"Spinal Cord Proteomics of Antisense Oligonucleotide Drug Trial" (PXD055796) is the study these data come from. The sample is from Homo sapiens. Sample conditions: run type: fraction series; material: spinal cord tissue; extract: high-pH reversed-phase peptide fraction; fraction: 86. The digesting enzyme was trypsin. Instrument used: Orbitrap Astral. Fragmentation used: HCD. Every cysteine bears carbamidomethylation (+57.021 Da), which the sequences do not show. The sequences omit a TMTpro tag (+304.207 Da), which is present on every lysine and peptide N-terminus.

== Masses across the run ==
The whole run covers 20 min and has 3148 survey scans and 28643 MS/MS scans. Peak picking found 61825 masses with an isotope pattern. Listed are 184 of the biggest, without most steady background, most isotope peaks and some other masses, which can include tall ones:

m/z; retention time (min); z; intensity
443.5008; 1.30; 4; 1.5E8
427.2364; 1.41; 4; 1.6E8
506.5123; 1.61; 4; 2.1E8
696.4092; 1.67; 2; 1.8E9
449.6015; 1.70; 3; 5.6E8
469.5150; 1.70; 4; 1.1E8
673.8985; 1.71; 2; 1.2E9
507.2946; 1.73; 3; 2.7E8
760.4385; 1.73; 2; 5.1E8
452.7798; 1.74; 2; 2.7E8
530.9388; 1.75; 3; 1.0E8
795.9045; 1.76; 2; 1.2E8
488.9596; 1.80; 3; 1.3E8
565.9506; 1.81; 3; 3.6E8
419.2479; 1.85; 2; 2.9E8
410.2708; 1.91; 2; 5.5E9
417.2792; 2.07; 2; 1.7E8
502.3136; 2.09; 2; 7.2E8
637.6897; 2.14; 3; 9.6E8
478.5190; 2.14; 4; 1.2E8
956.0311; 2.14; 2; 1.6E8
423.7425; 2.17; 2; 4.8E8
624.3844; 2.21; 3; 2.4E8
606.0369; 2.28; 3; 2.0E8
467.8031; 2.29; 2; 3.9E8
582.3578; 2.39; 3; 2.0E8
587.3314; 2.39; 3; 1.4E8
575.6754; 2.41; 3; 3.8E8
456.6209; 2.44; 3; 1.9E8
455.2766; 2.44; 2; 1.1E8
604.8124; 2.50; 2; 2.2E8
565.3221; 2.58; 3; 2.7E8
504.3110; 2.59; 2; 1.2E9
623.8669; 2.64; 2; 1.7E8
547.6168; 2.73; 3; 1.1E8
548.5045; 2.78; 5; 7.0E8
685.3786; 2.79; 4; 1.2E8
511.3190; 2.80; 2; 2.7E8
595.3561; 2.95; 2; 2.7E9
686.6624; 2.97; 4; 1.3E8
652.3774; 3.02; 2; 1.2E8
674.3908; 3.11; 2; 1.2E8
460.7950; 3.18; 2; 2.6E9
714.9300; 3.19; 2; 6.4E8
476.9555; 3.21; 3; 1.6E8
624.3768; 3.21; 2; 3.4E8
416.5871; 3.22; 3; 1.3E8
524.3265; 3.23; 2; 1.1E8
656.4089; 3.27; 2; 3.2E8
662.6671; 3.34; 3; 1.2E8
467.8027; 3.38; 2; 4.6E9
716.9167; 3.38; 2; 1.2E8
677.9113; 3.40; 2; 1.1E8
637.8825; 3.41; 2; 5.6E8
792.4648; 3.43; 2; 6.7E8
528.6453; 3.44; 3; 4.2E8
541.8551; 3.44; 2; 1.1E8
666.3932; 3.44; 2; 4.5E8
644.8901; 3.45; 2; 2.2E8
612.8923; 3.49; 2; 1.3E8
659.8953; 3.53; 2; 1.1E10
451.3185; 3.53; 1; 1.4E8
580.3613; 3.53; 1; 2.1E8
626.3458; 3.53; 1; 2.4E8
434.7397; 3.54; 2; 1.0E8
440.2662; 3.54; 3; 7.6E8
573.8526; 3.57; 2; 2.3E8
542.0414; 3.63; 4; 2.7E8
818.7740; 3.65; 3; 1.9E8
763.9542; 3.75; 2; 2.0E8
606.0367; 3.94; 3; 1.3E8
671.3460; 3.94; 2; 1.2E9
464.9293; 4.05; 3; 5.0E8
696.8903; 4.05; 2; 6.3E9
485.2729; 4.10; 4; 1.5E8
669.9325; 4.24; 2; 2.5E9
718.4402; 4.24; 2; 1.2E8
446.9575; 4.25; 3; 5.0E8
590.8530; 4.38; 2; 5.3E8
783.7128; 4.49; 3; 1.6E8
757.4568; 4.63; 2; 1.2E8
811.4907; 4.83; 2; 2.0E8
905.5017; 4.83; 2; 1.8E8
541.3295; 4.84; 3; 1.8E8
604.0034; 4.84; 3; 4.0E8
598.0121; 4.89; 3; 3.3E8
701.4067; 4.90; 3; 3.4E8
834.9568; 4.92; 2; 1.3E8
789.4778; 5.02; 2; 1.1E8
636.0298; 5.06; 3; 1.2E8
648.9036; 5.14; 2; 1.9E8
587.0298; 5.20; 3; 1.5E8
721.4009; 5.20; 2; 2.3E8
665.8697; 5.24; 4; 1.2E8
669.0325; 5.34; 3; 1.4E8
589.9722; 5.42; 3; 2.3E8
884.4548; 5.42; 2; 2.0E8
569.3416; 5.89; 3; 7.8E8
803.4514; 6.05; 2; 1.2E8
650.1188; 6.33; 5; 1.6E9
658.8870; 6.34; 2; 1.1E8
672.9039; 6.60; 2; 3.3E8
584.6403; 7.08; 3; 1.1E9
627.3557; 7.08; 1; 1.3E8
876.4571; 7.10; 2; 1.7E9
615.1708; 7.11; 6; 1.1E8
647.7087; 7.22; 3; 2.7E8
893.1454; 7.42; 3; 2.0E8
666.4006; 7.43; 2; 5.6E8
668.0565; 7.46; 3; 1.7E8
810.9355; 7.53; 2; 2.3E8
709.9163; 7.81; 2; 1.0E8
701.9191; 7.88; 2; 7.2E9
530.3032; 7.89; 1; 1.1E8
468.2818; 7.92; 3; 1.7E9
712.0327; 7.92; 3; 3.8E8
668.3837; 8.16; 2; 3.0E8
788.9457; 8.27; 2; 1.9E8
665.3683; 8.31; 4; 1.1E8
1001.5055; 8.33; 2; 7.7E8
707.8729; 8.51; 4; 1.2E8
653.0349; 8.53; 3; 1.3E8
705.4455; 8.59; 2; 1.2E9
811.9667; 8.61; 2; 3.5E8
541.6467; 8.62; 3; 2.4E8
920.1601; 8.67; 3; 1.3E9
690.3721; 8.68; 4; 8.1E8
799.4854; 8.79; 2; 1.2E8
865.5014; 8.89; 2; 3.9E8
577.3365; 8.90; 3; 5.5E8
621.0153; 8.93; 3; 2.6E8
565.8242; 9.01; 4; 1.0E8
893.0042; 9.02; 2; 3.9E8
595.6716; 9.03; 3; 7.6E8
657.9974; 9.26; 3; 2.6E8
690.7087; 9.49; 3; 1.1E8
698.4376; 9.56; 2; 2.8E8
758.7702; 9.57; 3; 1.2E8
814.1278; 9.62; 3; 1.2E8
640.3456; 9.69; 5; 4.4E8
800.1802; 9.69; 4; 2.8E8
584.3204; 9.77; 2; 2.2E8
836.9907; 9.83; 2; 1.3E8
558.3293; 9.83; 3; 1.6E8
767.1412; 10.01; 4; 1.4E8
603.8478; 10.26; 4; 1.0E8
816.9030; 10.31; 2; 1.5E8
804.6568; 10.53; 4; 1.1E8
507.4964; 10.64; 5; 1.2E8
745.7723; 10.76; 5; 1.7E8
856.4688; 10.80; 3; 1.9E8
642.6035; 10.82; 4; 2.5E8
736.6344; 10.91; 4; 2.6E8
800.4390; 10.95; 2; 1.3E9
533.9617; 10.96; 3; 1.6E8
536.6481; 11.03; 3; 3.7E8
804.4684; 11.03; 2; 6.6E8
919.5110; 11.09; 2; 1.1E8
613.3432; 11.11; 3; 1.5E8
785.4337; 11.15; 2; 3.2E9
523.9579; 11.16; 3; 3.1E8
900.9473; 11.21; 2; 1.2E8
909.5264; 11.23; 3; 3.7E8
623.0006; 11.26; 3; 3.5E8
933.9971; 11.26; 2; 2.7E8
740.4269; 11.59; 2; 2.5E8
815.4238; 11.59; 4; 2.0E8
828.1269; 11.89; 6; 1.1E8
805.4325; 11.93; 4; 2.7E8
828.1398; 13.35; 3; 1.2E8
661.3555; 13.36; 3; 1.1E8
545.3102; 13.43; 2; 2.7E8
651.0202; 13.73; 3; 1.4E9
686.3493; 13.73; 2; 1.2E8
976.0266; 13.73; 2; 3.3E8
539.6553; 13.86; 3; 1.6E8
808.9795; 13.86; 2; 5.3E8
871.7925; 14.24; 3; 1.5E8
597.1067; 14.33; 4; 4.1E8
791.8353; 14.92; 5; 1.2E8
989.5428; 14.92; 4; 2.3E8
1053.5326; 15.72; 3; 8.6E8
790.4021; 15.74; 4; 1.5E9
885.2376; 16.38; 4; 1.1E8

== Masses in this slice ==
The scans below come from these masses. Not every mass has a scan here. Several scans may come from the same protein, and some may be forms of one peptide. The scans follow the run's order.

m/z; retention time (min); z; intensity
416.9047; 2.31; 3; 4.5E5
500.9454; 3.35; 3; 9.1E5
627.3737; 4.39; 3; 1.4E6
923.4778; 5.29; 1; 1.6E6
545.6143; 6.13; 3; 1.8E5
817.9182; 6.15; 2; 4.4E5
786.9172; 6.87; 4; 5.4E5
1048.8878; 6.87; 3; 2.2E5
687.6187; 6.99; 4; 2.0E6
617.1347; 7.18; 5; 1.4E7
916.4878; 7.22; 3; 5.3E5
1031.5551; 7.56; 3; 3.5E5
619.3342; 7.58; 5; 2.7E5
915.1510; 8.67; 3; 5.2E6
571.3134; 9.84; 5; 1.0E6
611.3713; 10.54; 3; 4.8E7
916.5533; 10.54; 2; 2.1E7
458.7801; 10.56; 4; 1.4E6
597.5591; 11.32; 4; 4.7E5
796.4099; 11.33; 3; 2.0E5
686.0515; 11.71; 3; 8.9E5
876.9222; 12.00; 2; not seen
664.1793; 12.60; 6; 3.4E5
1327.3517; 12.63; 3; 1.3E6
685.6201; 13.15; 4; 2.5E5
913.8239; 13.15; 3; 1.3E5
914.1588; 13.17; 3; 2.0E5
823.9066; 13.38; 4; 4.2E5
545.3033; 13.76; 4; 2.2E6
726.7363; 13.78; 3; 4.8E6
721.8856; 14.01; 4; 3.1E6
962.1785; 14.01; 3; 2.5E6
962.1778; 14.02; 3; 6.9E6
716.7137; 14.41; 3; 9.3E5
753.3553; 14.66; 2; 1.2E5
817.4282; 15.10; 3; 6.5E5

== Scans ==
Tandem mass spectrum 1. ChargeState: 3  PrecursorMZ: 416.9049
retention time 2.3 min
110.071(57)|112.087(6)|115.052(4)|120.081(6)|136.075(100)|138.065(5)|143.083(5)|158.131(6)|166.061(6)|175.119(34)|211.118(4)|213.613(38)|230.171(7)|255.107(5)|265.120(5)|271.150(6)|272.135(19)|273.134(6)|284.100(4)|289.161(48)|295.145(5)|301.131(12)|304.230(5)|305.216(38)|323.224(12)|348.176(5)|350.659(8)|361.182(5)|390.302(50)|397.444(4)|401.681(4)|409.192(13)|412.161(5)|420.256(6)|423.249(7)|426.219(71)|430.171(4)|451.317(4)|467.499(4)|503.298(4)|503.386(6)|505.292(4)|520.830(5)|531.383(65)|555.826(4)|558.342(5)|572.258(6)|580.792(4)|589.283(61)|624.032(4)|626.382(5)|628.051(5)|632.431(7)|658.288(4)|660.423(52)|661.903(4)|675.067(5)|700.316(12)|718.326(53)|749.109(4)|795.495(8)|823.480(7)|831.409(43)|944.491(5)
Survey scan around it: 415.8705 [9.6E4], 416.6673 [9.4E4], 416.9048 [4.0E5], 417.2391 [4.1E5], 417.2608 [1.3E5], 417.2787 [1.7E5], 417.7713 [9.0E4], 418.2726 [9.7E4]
Possible peptides:
1) LLEYHNR: 0.99
Source protein: Sorting nexin-6 (SNX6, Q9UNH7)
Fragment ions: y(1) 175.119 | y(2) 289.161 | y(3) 426.219 | y(3)^2 213.613 | y(4) 589.283 | y(4)^2 295.145 | y(5) 718.326 | y(6) 831.409 | b(2) 531.383 | b(3) 660.423 | b(4) 823.480 | y(2)-H2O 271.150 | y(2)-NH3 272.135 | y(3)-NH3 409.192 | y(4)-NH3 572.258 | y(5)-H2O 700.316 | y(5)-H2O^2 350.659 | a(1) 390.302 | a(2) 503.386 | a(3) 632.431 | a(4) 795.495 | int(YH-CO) 273.134 | int(YH) 301.131 | int(EYH-H2O) 412.161 | int(EYH) 430.171 | Imm-H 110.071 | Imm-R-NH3 112.087 | Imm-Y 136.075 | tag ion 305.216

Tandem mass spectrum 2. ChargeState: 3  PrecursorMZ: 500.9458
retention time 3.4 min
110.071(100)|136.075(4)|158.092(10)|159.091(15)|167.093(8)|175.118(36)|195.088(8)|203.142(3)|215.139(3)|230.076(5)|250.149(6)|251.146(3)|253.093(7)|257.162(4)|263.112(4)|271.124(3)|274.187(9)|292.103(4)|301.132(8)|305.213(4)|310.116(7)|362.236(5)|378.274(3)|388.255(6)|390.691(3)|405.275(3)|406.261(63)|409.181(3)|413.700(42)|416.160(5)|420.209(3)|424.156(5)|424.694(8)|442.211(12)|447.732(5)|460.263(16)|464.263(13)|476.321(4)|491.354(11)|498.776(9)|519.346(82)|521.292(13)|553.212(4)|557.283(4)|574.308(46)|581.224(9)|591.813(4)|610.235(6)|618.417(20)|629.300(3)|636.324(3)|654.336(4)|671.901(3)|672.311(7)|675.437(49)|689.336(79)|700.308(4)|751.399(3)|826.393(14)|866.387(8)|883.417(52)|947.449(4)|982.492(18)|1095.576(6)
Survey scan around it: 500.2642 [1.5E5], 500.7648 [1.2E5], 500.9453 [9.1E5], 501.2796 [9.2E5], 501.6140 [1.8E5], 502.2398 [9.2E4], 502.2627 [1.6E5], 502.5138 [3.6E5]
Possible peptides:
1) TLVGHDNWVR: 0.99
Source protein: Platelet-activating factor acetylhydrolase IB subunit beta (PAFAH1B1, P43034)
Fragment ions: y(1) 175.118 | y(2) 274.187 | y(3) 460.263 | y(4) 574.308 | y(5) 689.336 | y(6) 826.393 | y(6)^2 413.700 | y(7) 883.417 | y(7)^2 442.211 | y(8) 982.492 | y(9) 1095.576 | b(1) 406.261 | b(2) 519.346 | b(3) 618.417 | b(4) 675.437 | b(6)^2 464.263 | y(1)-NH3 158.092 | y(2)-NH3 257.162 | y(4)-NH3 557.283 | y(5)-NH3 672.311 | y(7)-NH3 866.387 | a(2) 491.354 | int(GH-CO) 167.093 | int(GH) 195.088 | int(DN) 230.076 | int(HD) 253.093 | int(GHD) 310.116 | int(VGHD) 409.181 | int(GHDN) 424.156 | int(HDNW) 553.212 | Imm-H 110.071 | Imm-W 159.091 | tag ion 305.213

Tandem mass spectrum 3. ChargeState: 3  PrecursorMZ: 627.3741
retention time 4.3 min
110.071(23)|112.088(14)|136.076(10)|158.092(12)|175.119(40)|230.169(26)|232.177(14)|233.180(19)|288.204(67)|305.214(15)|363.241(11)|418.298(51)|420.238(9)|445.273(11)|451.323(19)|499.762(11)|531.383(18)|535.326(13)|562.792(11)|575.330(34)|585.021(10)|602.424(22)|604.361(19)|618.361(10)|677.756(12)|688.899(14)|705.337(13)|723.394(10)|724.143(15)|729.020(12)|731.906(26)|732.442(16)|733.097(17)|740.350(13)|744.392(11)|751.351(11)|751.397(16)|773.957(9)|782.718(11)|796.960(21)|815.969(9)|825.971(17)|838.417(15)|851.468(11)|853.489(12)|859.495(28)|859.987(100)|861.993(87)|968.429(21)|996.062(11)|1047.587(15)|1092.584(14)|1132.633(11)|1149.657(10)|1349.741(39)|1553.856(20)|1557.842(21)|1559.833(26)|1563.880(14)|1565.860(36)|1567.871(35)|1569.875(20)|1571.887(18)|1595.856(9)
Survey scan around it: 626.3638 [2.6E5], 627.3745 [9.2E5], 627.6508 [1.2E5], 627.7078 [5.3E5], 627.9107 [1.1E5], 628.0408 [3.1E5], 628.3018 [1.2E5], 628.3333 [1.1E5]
Possible peptides:
1) LIAEGNKEELR: 0.99
Source protein: Phosphopentomutase (PGM2, Q96G03)
Fragment ions: y(1) 175.119 | y(2) 288.204 | y(7) 1149.657 | y(7)^2 575.330 | y(9) 1349.741 | y(10)^2 731.906 | b(1) 418.298 | b(2) 531.383 | b(3) 602.424 | b(8)^2 732.442 | b(9)^2 796.960 | b(10)^2 853.489 | y(1)-NH3 158.092 | y(7)-NH3 1132.633 | y(10)-NH3^2 723.394 | Imm-R-NH3 112.088 | tag ion 305.214

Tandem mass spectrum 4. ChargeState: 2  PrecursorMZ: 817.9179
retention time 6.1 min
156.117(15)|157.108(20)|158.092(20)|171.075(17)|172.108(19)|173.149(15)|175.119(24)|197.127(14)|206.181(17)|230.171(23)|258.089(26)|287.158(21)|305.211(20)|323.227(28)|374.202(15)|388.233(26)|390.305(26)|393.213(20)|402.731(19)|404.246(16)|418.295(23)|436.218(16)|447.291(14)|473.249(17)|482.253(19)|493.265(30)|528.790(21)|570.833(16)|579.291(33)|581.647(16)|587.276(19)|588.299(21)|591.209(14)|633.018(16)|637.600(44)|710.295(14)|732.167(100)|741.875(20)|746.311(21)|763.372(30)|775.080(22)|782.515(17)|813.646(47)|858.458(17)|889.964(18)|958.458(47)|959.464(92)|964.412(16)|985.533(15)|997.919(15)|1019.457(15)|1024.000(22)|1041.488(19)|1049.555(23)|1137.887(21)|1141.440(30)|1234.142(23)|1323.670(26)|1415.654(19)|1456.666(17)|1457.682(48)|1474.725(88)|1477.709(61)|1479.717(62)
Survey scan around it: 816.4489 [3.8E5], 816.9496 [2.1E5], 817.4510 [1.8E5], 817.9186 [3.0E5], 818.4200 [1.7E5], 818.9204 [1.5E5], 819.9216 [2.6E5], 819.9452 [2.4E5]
Possible peptides:
1) LSGDVLCPCPGR: 0.90
Source protein: C-type lectin domain family 14 member A (CLEC14A, Q86T13)
Fragment ions: y(1) 175.119 | y(6) 746.311 | y(8) 958.458 | b(1) 418.295 | b(7) 1049.555 | y(1)-H2O 157.108 | y(1)-NH3 158.092 | a(1) 390.305 | tag ion 305.211

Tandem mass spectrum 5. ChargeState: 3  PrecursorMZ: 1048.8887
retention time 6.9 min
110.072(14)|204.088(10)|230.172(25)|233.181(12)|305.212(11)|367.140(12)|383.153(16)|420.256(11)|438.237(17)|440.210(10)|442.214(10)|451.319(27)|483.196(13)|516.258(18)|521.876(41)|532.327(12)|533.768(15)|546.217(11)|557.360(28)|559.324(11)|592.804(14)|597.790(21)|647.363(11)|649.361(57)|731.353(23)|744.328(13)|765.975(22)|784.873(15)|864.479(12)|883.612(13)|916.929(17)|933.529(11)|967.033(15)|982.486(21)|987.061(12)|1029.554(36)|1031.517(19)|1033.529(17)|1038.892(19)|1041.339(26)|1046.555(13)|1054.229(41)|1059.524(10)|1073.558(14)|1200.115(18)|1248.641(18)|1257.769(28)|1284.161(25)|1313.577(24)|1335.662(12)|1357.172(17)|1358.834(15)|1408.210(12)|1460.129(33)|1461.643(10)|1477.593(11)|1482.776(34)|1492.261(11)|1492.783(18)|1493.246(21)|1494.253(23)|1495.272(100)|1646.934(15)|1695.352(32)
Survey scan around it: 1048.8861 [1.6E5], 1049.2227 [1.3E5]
Possible peptides:
1) SWAPESSYSSISEATGSETKK: 0.85
Source protein: Platelet-activating factor acetylhydrolase IB subunit beta (PAFAH1B1, P43034)
Fragment ions: y(1) 451.319 | y(2) 883.612 | y(4)^2 557.360 | y(6) 1257.769 | y(7) 1358.834 | y(13)^2 967.033 | y(17)^2 1200.115 | y(18)^2 1248.641 | y(19)^2 1284.161 | b(3) 649.361 | b(7)-H2O 1031.517 | tag ion 305.212

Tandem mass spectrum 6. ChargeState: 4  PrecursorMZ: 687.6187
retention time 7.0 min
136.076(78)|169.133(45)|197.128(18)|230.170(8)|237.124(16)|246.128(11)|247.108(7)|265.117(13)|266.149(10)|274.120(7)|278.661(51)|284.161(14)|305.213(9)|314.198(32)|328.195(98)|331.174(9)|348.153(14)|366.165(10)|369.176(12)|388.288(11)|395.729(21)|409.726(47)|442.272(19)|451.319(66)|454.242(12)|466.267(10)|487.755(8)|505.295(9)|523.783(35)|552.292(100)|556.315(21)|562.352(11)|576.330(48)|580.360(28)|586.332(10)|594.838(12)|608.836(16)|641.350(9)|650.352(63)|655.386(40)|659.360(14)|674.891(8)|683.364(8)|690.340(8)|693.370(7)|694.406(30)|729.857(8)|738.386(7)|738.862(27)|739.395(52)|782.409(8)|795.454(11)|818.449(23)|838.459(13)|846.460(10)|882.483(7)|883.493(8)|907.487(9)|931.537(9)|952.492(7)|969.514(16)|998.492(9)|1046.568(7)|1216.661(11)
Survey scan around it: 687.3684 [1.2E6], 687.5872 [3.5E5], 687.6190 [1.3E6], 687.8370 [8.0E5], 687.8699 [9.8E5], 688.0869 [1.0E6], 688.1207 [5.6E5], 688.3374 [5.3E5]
Possible peptides:
1) HNVYIN[Deamidated]GITYTPVSSTNEK as its M+1 isotope: 0.90
Source protein: Alpha-2-macroglobulin (A2M, P01023)
Fragment ions: y(1) 451.319 | y(2) 580.360 | y(3) 694.406 | y(4) 795.454 | y(5) 882.483 | y(6) 969.514 | b(1) 442.272 | b(2) 556.315 | b(2)^2 278.661 | b(3) 655.386 | b(3)^2 328.195 | b(4) 818.449 | b(4)^2 409.726 | b(5) 931.537 | b(5)^2 466.267 | b(6) 1046.568 | b(6)^2 523.783 | b(7)^2 552.292 | b(8) 1216.661 | b(8)^2 608.836 | b(9)^2 659.360 | y(2)-H2O 562.352 | y(6)-NH3 952.492 | b(9)-H2O^2 650.352 | b(11)-H2O^2 782.409 | int(PV-CO) 169.133 | int(PV) 197.128 | int(TY-CO) 237.124 | int(TY-H2O) 247.108 | int(TY) 265.117 | int(PVS-H2O) 266.149 | int(PVS) 284.161 | int(TYT-H2O) 348.153 | int(TYT) 366.165 | Imm-Y 136.076 | tag ion 305.213 | y(5) 13C 883.493

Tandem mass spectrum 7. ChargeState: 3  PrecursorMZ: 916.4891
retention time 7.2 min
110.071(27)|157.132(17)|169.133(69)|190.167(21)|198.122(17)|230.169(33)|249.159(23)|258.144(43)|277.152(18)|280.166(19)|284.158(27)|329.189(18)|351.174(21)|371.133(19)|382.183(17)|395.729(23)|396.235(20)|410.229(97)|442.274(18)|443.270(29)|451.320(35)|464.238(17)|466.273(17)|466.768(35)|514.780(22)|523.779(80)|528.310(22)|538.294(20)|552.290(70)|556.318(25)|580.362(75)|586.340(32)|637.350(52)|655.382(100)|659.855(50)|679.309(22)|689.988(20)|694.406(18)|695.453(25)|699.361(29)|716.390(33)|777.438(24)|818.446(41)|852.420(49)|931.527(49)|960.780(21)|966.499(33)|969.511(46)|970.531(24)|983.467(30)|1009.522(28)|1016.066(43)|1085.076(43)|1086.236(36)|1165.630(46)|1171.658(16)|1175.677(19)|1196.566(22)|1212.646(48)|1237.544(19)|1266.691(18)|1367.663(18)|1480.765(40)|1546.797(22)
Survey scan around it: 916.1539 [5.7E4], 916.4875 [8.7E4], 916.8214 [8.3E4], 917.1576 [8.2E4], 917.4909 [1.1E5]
Possible peptides:
1) HNVYIN[Deamidated]GITYTPVSSTNEK as its M+1 isotope: 0.90
Source protein: Alpha-2-macroglobulin (A2M, P01023)
Fragment ions: y(1) 451.320 | y(2) 580.362 | y(3) 694.406 | y(6) 969.511 | y(8) 1165.630 | y(9) 1266.691 | b(1) 442.274 | b(2) 556.318 | b(3) 655.382 | b(4) 818.446 | b(5) 931.527 | b(5)^2 466.273 | b(6)^2 523.779 | b(7)^2 552.290 | b(10) 1480.765 | y(4)-H2O 777.438 | b(6)-H2O^2 514.780 | int(PVS) 284.158 | Imm-H 110.071

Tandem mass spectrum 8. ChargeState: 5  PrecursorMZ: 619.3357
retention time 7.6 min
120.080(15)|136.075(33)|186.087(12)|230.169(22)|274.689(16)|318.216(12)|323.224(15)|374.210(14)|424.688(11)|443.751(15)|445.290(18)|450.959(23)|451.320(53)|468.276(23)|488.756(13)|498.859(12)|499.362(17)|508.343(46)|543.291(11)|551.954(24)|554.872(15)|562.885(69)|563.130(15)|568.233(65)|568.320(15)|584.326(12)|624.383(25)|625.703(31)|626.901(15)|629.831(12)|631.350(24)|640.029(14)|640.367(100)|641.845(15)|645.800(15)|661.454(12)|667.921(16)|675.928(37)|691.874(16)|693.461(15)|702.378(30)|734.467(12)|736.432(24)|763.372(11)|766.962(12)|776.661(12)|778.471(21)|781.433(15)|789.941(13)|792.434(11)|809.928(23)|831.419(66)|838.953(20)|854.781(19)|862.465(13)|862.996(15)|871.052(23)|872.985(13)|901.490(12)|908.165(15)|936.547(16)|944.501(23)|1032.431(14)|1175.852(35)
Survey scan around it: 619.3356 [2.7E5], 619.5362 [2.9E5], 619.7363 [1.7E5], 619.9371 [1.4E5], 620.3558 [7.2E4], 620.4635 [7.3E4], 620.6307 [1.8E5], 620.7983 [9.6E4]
Possible peptides:
1) YYAELCAPPGNSDPEQLKK: 0.99
Source protein: Phosphopentomutase (PGM2, Q96G03)
Fragment ions: y(1) 451.320 | y(3)^2 498.859 | y(4)^2 562.885 | y(6)^2 675.928 | y(6)^3 450.959 | y(12)^3 640.029 | b(1) 468.276 | b(2) 631.350 | b(3) 702.378 | b(4) 831.419 | b(5) 944.501 | int(PPGNSD) 568.233 | Imm-Y 136.075

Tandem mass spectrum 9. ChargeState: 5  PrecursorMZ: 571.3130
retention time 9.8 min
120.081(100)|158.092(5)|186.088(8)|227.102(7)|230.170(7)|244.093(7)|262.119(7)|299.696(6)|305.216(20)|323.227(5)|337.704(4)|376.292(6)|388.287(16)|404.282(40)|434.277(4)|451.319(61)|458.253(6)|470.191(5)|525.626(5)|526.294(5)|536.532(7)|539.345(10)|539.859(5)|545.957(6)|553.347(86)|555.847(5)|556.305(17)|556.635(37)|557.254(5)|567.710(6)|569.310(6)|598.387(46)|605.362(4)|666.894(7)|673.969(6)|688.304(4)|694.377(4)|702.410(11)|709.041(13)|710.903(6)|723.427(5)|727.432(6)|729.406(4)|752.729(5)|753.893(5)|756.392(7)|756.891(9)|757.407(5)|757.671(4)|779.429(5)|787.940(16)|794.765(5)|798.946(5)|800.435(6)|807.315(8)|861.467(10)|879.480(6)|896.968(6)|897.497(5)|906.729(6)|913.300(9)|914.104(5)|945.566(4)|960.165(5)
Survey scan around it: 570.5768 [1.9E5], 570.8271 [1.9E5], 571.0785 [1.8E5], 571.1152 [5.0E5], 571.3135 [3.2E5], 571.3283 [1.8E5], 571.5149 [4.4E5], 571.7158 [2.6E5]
Possible peptides:
1) VPDGKPENEFAFNAEFK as its M+1 isotope: 0.95
Source protein: Inorganic pyrophosphatase (PPA1, Q15181)
Fragment ions: y(1) 451.319 | y(2) 598.387 | y(2)^2 299.696 | y(3) 727.432 | b(1) 404.282 | b(5)^2 553.347 | b(9)^2 787.940 | b(10)^2 861.467 | b(9)-NH3^2 779.429 | a(1) 376.292 | precursor-NH3^5 567.710 | int(NA-CO) 158.092 | int(NA) 186.088 | int(PE) 227.102 | int(EN) 244.093 | int(FN) 262.119 | int(PDGK) 702.410 | Imm-F 120.081 | tag ion 305.216

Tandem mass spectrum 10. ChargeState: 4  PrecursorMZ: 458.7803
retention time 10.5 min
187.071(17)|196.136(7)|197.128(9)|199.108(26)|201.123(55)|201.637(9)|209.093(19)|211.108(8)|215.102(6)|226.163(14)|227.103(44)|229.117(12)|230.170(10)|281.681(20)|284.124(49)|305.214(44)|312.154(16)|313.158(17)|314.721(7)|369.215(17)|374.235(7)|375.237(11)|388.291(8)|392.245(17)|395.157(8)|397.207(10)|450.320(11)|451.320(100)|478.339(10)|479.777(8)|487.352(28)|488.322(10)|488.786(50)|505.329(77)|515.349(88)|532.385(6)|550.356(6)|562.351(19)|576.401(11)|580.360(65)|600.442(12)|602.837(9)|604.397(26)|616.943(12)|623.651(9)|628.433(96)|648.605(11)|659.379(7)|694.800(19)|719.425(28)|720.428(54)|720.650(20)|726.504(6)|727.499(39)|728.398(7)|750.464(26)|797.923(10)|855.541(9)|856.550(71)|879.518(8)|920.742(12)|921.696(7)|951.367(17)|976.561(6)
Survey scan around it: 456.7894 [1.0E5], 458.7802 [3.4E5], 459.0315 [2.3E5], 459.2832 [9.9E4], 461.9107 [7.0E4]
Possible peptides:
1) PLLVEPEGLEK: 0.99
Source protein: Alpha-2-macroglobulin (A2M, P01023)
Fragment ions: y(1) 451.320 | y(1)^2 226.163 | y(2) 580.360 | y(4) 750.464 | y(5) 879.518 | y(6) 976.561 | y(6)^2 488.786 | y(8)^2 602.837 | y(9)^2 659.379 | b(2) 515.349 | b(3) 628.433 | b(4) 727.499 | b(5) 856.550 | y(2)-H2O 562.351 | y(2)-H2O^2 281.681 | y(6)-H2O^2 479.777 | a(2) 487.352 | a(3) 600.442 | int(EG) 187.071 | int(EP-CO) 199.108 | int(VE-CO) 201.123 | int(EP-H2O) 209.093 | int(VE-H2O) 211.108 | int(EP) 227.103 | int(VE) 229.117 | int(PEG) 284.124 | int(PEGL) 397.207 | tag ion 305.214

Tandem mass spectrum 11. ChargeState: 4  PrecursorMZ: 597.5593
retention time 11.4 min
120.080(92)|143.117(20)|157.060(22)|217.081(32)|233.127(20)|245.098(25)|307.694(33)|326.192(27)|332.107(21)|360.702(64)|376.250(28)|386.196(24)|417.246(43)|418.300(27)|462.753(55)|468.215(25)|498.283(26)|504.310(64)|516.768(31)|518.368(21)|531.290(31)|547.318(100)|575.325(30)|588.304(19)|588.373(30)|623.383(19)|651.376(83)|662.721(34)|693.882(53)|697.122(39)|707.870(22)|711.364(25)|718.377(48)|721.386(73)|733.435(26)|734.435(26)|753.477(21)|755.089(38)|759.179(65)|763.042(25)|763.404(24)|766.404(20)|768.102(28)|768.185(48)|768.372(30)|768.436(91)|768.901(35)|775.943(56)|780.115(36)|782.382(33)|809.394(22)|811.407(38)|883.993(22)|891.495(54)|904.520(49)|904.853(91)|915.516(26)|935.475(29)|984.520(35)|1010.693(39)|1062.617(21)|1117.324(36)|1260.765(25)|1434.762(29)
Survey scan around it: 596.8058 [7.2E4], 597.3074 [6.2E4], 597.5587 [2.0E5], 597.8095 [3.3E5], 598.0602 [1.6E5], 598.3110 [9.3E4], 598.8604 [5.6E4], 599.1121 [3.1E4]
Possible peptides:
1) AGAFCLSEDAGLGISSTASLR: 0.90
Source protein: Alpha-2-macroglobulin (A2M, P01023) (or a close relative)
Fragment ions: y(5) 547.318 | y(7) 721.386 | b(1) 376.250 | b(3) 504.310 | b(4) 651.376 | b(5) 811.407 | a(4) 623.383 | int(SED) 332.107 | Imm-F 120.080

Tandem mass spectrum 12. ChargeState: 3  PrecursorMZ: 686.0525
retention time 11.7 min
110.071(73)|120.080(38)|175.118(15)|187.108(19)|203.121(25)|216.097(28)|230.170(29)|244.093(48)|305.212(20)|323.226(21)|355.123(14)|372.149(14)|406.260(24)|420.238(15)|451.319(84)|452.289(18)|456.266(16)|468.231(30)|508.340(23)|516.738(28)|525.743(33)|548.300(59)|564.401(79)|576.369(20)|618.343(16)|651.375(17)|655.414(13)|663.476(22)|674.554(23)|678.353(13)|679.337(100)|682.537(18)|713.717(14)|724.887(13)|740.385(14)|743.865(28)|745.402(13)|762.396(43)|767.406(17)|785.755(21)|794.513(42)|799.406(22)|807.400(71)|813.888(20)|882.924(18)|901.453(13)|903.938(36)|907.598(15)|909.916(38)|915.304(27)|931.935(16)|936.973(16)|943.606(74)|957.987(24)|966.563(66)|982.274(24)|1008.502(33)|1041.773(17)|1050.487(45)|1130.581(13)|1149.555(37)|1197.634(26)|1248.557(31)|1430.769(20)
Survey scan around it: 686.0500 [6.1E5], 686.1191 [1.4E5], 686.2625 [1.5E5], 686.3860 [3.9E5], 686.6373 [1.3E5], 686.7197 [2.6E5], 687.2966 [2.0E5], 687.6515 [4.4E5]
Possible peptides:
1) DQMQQDVIMVLK: 0.99
Source protein: Neurobeachin (NBEA, Q8NFP9)
Fragment ions: y(1) 451.319 | y(2) 564.401 | y(3) 663.476 | y(4) 794.513 | y(5) 907.598 | b(1) 420.238 | b(2) 548.300 | b(3) 679.337 | b(4) 807.400 | b(6) 1050.487 | b(7) 1149.555 | int(QQD) 372.149 | tag ion 305.212

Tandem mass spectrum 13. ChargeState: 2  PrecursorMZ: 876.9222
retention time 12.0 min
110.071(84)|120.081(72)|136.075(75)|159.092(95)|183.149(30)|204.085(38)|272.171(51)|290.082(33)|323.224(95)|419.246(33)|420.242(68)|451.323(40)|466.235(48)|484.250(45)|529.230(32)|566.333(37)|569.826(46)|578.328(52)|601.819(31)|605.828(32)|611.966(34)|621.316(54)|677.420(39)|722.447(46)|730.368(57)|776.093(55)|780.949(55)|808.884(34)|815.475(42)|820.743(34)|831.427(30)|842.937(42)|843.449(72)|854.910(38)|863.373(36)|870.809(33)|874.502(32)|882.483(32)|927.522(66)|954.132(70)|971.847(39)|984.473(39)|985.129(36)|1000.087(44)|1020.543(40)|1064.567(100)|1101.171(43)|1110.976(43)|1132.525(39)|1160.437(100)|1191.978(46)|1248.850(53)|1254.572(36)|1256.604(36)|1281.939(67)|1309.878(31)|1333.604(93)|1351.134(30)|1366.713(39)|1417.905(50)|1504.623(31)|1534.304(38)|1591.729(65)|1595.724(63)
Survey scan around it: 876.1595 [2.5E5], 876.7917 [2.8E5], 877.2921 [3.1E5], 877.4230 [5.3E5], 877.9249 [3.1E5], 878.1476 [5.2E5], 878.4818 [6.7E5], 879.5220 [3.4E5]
Possible peptides:
1) DFYLCEMAFPR: 0.99
Source protein: Interleukin enhancer-binding factor 2 (ILF2, Q12905)
Fragment ions: y(2) 272.171 | y(3) 419.246 | y(5) 621.316 | y(10) 1333.604 | b(1) 420.242 | b(3) 730.368 | b(4) 843.449 | b(6) 1132.525 | Imm-F 120.081 | Imm-Y 136.075

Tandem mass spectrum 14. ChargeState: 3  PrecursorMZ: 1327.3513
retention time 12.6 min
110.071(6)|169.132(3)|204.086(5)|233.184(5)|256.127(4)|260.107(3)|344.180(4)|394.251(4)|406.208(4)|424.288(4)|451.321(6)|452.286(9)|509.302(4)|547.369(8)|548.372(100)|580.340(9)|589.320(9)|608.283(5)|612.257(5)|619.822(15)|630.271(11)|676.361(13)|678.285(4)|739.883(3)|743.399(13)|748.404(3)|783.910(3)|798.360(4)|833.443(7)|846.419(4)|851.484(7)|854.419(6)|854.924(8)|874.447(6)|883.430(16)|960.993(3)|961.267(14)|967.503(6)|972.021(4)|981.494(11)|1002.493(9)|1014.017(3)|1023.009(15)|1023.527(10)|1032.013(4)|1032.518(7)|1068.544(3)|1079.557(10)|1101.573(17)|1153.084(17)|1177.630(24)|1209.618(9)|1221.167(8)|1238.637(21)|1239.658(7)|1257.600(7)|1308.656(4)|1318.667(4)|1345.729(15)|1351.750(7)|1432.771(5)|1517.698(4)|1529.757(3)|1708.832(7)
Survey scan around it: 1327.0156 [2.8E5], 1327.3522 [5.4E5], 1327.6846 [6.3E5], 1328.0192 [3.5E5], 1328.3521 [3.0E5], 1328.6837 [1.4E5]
Possible peptides:
1) FGAYMQVHIQNDGPVTIELESPAPGTATSDPK as its M+1 isotope: 0.99
Source protein: D-aminoacyl-tRNA deacylase 1 (DTD1, Q8TEA8)
Fragment ions: y(1) 451.321 | y(2) 548.372 | y(5) 851.484 | y(9) 1177.630 | y(9)^2 589.320 | y(11) 1345.729 | y(12) 1432.771 | b(1) 452.286 | b(2) 509.302 | b(3) 580.340 | b(4) 743.399 | b(5) 874.447 | b(6) 1002.493 | b(7) 1101.573 | b(8) 1238.637 | b(8)^2 619.822 | b(9)^2 676.361 | b(12) 1708.832 | b(12)^2 854.924 | b(13)^2 883.430 | b(15)^2 981.494 | b(16)^2 1032.013 | b(18)^2 1153.084 | b(19)^2 1209.618 | b(12)-NH3^2 846.419 | b(16)-H2O^2 1023.009 | b(16)-NH3^2 1023.527 | b(17)-H2O^2 1079.557 | b(21)-H2O^2 1308.656 | a(1) 424.288 | int(SPA) 256.127 | int(MQ) 260.107 | int(TIE) 344.180 | Imm-H 110.071 | b(16)^2 13C 1032.518

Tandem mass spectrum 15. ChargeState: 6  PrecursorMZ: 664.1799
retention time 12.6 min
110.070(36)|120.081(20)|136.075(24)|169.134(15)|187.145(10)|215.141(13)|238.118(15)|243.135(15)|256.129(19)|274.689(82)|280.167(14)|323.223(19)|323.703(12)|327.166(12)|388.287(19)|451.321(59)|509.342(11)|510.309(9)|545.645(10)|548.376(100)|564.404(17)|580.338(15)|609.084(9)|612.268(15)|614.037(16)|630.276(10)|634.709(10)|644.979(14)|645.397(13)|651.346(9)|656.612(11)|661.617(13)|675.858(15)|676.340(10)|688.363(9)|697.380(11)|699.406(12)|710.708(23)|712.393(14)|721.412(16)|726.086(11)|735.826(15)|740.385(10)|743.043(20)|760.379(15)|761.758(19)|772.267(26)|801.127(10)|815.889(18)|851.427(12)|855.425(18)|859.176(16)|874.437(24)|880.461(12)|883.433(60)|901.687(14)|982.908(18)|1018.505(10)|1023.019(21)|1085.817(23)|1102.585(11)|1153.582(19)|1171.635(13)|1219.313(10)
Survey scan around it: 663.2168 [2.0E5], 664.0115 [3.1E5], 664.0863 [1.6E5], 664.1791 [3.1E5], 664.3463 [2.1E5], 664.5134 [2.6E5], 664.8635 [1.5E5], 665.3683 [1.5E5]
Possible peptides:
1) FGAYMQVHIQNDGPVTIELESPAPGTATSDPK as its M+1 isotope: 0.60
Source protein: D-aminoacyl-tRNA deacylase 1 (DTD1, Q8TEA8), if the peptide is right
Fragment ions: y(1) 451.321 | y(2) 548.376 | y(2)^2 274.689 | b(3) 580.338 | b(5) 874.437 | b(10)^2 740.385 | b(13)^2 883.433 | y(3)-H2O 645.397 | b(16)-H2O^2 1023.019 | int(SPA-H2O) 238.118 | int(SPA) 256.129 | int(APGT) 327.166 | Imm-H 110.070 | Imm-F 120.081 | Imm-Y 136.075

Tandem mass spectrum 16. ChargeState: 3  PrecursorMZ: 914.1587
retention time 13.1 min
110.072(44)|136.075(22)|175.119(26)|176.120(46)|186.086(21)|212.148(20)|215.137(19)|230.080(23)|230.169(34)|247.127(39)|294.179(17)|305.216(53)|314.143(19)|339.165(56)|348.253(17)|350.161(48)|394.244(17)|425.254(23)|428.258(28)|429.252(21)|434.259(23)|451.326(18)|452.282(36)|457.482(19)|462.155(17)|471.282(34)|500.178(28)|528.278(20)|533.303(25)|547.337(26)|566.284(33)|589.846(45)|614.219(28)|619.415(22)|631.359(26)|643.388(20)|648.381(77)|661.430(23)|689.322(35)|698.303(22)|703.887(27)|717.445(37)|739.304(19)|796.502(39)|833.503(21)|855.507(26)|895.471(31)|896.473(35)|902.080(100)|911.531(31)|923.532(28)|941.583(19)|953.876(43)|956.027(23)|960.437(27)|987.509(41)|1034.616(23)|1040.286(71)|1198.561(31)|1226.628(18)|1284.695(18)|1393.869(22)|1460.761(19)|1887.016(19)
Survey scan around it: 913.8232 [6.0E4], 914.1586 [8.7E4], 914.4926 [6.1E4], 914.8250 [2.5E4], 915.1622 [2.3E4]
Possible peptides:
1) LELGHNPLTYAGEEDGLALPGLR as its M+1 isotope: 0.90
Source protein: Chondroadherin-like protein (CHADL, Q6NUI6)
Fragment ions: y(1) 175.119 | y(8) 796.502 | y(9) 911.531 | y(12) 1226.628 | b(2) 547.337 | b(4) 717.445 | b(7)^2 533.303 | b(8)^2 589.846 | y(4)-NH3 425.254 | b(9)-H2O^2 631.359 | Imm-H 110.072 | Imm-Y 136.075 | tag ion 305.216

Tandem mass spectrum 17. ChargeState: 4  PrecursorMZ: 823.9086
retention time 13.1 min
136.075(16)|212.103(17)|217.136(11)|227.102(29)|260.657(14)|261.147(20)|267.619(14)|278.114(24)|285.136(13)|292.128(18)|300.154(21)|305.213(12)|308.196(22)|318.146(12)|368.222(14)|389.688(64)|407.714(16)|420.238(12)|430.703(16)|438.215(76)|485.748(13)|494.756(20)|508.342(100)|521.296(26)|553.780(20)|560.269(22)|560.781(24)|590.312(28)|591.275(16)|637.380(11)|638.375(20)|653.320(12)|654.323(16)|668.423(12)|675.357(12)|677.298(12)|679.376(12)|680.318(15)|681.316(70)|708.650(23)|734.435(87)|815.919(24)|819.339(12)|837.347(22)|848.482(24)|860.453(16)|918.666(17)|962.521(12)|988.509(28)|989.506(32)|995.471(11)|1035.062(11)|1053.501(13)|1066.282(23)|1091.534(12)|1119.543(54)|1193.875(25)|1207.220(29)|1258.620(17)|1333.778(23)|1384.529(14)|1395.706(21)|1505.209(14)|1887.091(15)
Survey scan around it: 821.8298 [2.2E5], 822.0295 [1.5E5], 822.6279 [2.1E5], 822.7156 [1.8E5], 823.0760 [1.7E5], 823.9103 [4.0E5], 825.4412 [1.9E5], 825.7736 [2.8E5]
Possible peptides:
1) DTCPPLMLYNPTTYQMDVNPEGK: 0.90
Source protein: Epidermal growth factor receptor (EGFR, P00533)
Fragment ions: y(2) 508.342 | y(3) 637.380 | y(4) 734.435 | y(5) 848.482 | b(1) 420.238 | b(2) 521.296 | b(3) 681.316 | b(6) 988.509 | b(7) 1119.543 | b(9) 1395.706 | a(3) 653.320 | int(PTT) 300.154 | int(PPL) 308.196 | int(PTTYQ) 591.275 | Imm-Y 136.075 | tag ion 305.213 | b(6) 13C 989.506

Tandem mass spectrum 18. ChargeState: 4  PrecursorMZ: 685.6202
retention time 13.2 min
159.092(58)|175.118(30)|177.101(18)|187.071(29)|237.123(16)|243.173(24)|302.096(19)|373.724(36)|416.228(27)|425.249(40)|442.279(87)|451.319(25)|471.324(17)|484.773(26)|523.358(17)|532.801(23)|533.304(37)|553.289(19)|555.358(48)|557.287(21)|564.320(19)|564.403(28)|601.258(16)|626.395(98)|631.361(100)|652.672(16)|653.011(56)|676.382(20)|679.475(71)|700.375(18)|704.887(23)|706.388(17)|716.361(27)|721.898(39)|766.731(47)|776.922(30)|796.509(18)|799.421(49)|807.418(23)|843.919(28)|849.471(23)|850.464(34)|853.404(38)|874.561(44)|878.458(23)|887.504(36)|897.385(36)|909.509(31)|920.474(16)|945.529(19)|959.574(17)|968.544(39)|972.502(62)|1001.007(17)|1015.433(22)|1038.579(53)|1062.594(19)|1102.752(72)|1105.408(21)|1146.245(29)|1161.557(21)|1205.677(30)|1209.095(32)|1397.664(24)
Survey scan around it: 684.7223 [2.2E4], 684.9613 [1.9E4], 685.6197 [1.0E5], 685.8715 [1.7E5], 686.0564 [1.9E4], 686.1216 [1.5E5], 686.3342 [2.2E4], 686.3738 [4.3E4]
Possible peptides:
1) LELGHNPLTYAGEEDGLALPGLR: 0.90
Source protein: Chondroadherin-like protein (CHADL, Q6NUI6)
Fragment ions: y(1) 175.118 | y(4) 442.279 | y(5) 555.358 | y(6) 626.395 | y(8) 796.509 | b(6) 968.544 | b(6)^2 484.773 | b(7)^2 533.304 | b(10)^2 721.898 | b(13)^2 850.464 | b(15)^2 972.502 | b(16)^2 1001.007 | y(4)-NH3 425.249 | b(9)-H2O^2 631.361 | b(12)-H2O^2 776.922 | int(EDG) 302.096

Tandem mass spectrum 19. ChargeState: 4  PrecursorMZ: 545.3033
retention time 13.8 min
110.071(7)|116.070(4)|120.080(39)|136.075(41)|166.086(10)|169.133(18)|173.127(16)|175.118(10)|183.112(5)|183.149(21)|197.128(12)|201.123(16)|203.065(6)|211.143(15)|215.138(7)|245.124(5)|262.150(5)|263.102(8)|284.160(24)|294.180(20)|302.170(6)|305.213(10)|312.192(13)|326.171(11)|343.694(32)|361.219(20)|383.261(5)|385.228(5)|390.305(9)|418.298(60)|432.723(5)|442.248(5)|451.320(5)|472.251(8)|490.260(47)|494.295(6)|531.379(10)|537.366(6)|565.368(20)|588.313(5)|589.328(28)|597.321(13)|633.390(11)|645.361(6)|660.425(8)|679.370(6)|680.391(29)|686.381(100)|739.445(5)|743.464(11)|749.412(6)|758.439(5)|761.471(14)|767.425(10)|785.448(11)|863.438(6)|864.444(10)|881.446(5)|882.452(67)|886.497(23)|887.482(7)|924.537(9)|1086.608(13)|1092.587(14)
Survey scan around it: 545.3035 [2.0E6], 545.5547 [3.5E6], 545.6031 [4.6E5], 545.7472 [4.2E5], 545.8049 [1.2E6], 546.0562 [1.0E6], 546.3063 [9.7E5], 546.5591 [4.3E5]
Possible peptides:
1) LFDSDPITVTVPVEVSR: 0.99
Source protein: Clusterin (CLU, P10909)
Fragment ions: y(1) 175.118 | y(2) 262.150 | y(3) 361.219 | y(4) 490.260 | y(5) 589.328 | y(6) 686.381 | y(6)^2 343.694 | y(7) 785.448 | y(8) 886.497 | y(10) 1086.608 | b(1) 418.298 | b(2) 565.368 | b(3) 680.391 | b(4) 767.425 | b(5) 882.452 | b(7) 1092.587 | y(2)-NH3 245.124 | y(4)-H2O 472.251 | b(4)-H2O 749.412 | b(5)-H2O 864.444 | a(1) 390.305 | a(2) 537.366 | int(VP-CO) 169.133 | int(TV-CO) 173.127 | int(TV-H2O) 183.112 | int(PI-CO) 183.149 | int(VP) 197.128 | int(TV) 201.123 | int(DS) 203.065 | int(PI) 211.143 | int(IT) 215.138 | int(FD) 263.102 | int(TVT-H2O) 284.160 | int(PIT-H2O) 294.180 | int(TVT) 302.170 | int(PIT) 312.192 | int(DPI) 326.171 | Imm-F 120.080 | tag ion 305.213

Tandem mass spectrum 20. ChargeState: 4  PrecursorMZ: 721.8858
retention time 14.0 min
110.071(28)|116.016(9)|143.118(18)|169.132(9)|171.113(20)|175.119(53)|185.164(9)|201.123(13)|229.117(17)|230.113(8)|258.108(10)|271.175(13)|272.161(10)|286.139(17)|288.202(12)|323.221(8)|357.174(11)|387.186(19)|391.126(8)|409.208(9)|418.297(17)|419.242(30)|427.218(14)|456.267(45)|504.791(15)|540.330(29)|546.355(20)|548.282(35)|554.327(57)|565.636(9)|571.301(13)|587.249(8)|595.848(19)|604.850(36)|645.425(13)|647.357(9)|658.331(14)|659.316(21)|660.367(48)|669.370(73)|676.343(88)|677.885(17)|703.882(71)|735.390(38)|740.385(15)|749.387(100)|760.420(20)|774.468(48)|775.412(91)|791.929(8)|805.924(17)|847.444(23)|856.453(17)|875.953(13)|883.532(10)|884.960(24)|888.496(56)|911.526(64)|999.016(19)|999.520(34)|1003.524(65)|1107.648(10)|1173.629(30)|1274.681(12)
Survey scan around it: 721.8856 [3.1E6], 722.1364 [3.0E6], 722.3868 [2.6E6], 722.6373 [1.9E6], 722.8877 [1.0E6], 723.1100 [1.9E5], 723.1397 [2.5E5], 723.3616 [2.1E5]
Possible peptides:
1) LQVEHPVTECITGLDLVQEMIR: 0.99
Source protein: Propionyl-CoA carboxylase alpha chain, mitochondrial (PCCA, P05165)
Fragment ions: y(1) 175.119 | y(2) 288.202 | y(3) 419.242 | y(4) 548.282 | y(5) 676.343 | y(6) 775.412 | y(7) 888.496 | y(8) 1003.524 | y(10) 1173.629 | y(11) 1274.681 | b(1) 418.297 | b(2) 546.355 | b(3) 645.425 | b(4) 774.468 | b(5) 911.526 | b(5)^2 456.267 | b(6)^2 504.791 | b(7) 1107.648 | b(7)^2 554.327 | b(8)^2 604.850 | b(9)^2 669.370 | b(10)^2 749.387 | b(11)^2 805.924 | b(12)^2 856.453 | b(13)^2 884.960 | b(15)^2 999.016 | y(2)-NH3 271.175 | y(5)-H2O 658.331 | y(5)-NH3 659.316 | b(8)-H2O^2 595.848 | b(9)-H2O^2 660.367 | b(10)-H2O^2 740.385 | b(12)-H2O^2 847.444 | b(13)-H2O^2 875.953 | a(5) 883.532 | int(GL-CO) 143.118 | int(GL) 171.113 | int(VT) 201.123 | int(VE) 229.117 | int(QE-CO) 230.113 | int(QE) 258.108 | int(ITG) 272.161 | int(GLD) 286.139 | int(QVE) 357.174 | int(TGLD) 387.186 | int(TEC) 391.126 | int(PVTE) 427.218 | int(PVTEC) 587.249 | Imm-H 110.071 | b(15)^2 13C 999.520

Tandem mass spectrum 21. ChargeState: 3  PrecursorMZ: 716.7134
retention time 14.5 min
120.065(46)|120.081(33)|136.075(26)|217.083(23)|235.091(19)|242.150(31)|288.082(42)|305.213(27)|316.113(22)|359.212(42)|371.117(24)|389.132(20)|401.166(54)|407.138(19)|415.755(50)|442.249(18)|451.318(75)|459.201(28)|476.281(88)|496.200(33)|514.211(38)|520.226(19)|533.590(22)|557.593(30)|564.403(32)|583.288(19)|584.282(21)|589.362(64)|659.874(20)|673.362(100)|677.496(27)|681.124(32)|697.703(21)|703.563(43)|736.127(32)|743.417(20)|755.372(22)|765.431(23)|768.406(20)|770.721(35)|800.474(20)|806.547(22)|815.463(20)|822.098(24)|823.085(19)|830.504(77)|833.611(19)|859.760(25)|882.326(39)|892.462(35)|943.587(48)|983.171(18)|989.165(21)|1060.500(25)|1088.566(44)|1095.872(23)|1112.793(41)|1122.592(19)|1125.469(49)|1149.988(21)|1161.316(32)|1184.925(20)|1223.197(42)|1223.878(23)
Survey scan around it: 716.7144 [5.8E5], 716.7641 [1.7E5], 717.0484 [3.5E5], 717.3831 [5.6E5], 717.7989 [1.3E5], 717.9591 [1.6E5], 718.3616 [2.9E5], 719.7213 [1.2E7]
Possible peptides:
1) GNLQLLQNCLAVLN[Deamidated]GDT: 0.95
Source protein: Sorting nexin-6 (SNX6, Q9UNH7)
Fragment ions: y(1) 120.065 | y(2) 235.091 | y(4) 407.138 | y(5) 520.226 | b(2) 476.281 | b(3) 589.362 | b(5) 830.504 | b(6) 943.587 | y(2)-H2O 217.083 | y(4)-H2O 389.132 | int(N[Deamidated]GD) 288.082 | int(LN[Deamidated]GD) 401.166 | int(NCLA) 459.201 | tag ion 305.213

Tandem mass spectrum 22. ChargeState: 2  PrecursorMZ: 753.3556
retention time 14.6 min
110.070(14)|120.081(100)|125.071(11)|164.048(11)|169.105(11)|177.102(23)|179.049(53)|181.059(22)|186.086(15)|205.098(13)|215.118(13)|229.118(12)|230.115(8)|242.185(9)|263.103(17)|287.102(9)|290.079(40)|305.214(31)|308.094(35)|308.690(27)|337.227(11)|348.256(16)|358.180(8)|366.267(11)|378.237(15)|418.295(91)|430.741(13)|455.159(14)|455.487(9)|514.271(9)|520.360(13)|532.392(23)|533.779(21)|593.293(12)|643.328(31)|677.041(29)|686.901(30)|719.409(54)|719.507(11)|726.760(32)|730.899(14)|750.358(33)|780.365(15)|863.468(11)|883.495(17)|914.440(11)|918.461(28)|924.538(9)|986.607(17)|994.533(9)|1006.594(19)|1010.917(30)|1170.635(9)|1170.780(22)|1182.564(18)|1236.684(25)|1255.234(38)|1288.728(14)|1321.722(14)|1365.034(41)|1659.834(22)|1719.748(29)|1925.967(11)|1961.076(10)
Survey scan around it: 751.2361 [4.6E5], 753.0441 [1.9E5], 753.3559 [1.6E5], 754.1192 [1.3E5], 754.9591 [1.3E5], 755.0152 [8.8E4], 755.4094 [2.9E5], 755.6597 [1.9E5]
Possible peptides:
1) LWDFQGFEC: 0.99
Source protein: Platelet-activating factor acetylhydrolase IB subunit beta (PAFAH1B1, P43034)
Fragment ions: y(1) 179.049 | y(2) 308.094 | y(3) 455.159 | b(1) 418.295 | b(3) 719.409 | b(5) 994.533 | y(2)-H2O 290.079 | Imm-F 120.081 | tag ion 305.214

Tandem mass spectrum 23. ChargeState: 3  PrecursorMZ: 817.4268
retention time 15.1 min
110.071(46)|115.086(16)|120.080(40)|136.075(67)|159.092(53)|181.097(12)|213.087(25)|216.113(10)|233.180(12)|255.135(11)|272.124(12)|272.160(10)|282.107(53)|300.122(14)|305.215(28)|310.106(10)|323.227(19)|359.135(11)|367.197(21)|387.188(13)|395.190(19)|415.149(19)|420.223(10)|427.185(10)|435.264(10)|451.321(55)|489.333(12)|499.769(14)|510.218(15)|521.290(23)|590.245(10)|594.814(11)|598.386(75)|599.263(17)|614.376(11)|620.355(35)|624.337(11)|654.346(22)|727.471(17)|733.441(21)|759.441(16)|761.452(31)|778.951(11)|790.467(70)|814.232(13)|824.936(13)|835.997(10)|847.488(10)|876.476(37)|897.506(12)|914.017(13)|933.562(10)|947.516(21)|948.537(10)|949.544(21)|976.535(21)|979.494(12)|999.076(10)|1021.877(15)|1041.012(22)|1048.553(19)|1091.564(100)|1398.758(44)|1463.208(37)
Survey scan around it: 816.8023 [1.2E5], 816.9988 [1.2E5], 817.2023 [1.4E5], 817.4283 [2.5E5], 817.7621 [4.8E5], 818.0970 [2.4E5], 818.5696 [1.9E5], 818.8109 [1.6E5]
Possible peptides:
1) SEVLGWDPDSLADYFK: 0.99
Source protein: Lymphocyte cytosolic protein 2 (LCP2, Q13094)
Fragment ions: y(1) 451.321 | y(2) 598.386 | y(3) 761.452 | y(4) 876.476 | y(5) 947.516 | b(2) 521.290 | b(3) 620.355 | b(4) 733.441 | b(5) 790.467 | b(6) 976.535 | b(7) 1091.564 | int(DP) 213.087 | int(SLA) 272.160 | int(GWD) 359.135 | int(DSLA) 387.188 | int(DPDS) 415.149 | int(PDSLAD) 599.263 | Imm-F 120.080 | Imm-Y 136.075 | Imm-W 159.092 | tag ion 305.215

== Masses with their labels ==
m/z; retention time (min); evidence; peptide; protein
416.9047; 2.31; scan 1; LLEYHNR; SNX6
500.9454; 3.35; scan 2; TLVGHDNWVR; PAFAH1B1
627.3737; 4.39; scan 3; LIAEGNKEELR; PGM2
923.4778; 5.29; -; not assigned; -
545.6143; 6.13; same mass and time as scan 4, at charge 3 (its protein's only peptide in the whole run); LSGDVLCPCPGR; CLEC14A (rests on one peptide)
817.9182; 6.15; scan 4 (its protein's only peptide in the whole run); LSGDVLCPCPGR; CLEC14A (rests on one peptide)
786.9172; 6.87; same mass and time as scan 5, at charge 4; SWAPESSYSSISEATGSETKK; PAFAH1B1
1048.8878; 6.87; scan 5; SWAPESSYSSISEATGSETKK; PAFAH1B1
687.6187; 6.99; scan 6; HNVYIN[Deamidated]GITYTPVSSTNEK as its M+1 isotope; A2M
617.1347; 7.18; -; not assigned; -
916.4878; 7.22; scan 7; HNVYIN[Deamidated]GITYTPVSSTNEK as its M+1 isotope; A2M
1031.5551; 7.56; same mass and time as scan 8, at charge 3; YYAELCAPPGNSDPEQLKK; PGM2
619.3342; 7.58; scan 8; YYAELCAPPGNSDPEQLKK; PGM2
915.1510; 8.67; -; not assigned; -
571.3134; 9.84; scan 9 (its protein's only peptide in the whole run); VPDGKPENEFAFNAEFK as its M+1 isotope; PPA1 (rests on one peptide)
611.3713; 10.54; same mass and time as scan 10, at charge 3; PLLVEPEGLEK; A2M
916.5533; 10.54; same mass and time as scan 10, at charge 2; PLLVEPEGLEK; A2M
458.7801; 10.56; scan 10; PLLVEPEGLEK; A2M
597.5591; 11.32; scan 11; AGAFCLSEDAGLGISSTASLR; A2M (or a close relative)
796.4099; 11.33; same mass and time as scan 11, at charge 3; AGAFCLSEDAGLGISSTASLR; A2M (or a close relative)
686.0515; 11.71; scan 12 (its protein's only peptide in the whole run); DQMQQDVIMVLK; NBEA (rests on one peptide)
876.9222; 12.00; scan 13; DFYLCEMAFPR; ILF2
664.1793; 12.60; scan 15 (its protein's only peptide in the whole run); FGAYMQVHIQNDGPVTIELESPAPGTATSDPK as its M+1 isotope (uncertain); DTD1, if the peptide is right (rests on one peptide)
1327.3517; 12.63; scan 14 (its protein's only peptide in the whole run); FGAYMQVHIQNDGPVTIELESPAPGTATSDPK as its M+1 isotope; DTD1 (rests on one peptide)
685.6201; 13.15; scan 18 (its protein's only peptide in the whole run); LELGHNPLTYAGEEDGLALPGLR; CHADL (rests on one peptide)
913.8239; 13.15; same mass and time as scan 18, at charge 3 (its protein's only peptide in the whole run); LELGHNPLTYAGEEDGLALPGLR; CHADL (rests on one peptide)
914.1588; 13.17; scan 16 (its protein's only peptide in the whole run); LELGHNPLTYAGEEDGLALPGLR as its M+1 isotope; CHADL (rests on one peptide)
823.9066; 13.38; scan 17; DTCPPLMLYNPTTYQMDVNPEGK; EGFR
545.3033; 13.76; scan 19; LFDSDPITVTVPVEVSR; CLU
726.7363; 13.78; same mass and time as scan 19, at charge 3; LFDSDPITVTVPVEVSR; CLU
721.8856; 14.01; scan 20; LQVEHPVTECITGLDLVQEMIR; PCCA
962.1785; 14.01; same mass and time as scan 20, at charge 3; LQVEHPVTECITGLDLVQEMIR; PCCA
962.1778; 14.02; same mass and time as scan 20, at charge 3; LQVEHPVTECITGLDLVQEMIR; PCCA
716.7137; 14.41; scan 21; GNLQLLQNCLAVLN[Deamidated]GDT; SNX6
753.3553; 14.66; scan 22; LWDFQGFEC; PAFAH1B1
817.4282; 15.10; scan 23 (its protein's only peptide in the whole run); SEVLGWDPDSLADYFK; LCP2 (rests on one peptide)

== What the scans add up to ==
- Scans 1 and 21: 2 peptides of Sorting nexin-6 (SNX6, Q9UNH7). These scans cover residues 217-223 and 390-406 of its 406 residues.
- Scans 2, 5 and 22: 3 peptides of Platelet-activating factor acetylhydrolase IB subunit beta (PAFAH1B1, P43034). These scans cover residues 176-184, 283-303 and 333-342 of its 410 residues.
- Scans 3 and 8: 2 peptides of Phosphopentomutase (PGM2, Q96G03). These scans cover residues 38-48 and 568-586 of its 612 residues.
- Scans 6, 7, 10 and 11: 3 peptides of Alpha-2-macroglobulin (A2M, P01023). These scans cover residues 646-664, 767-787 and 902-912 of its 1474 residues. 1 of the peptides could also come from a close relative.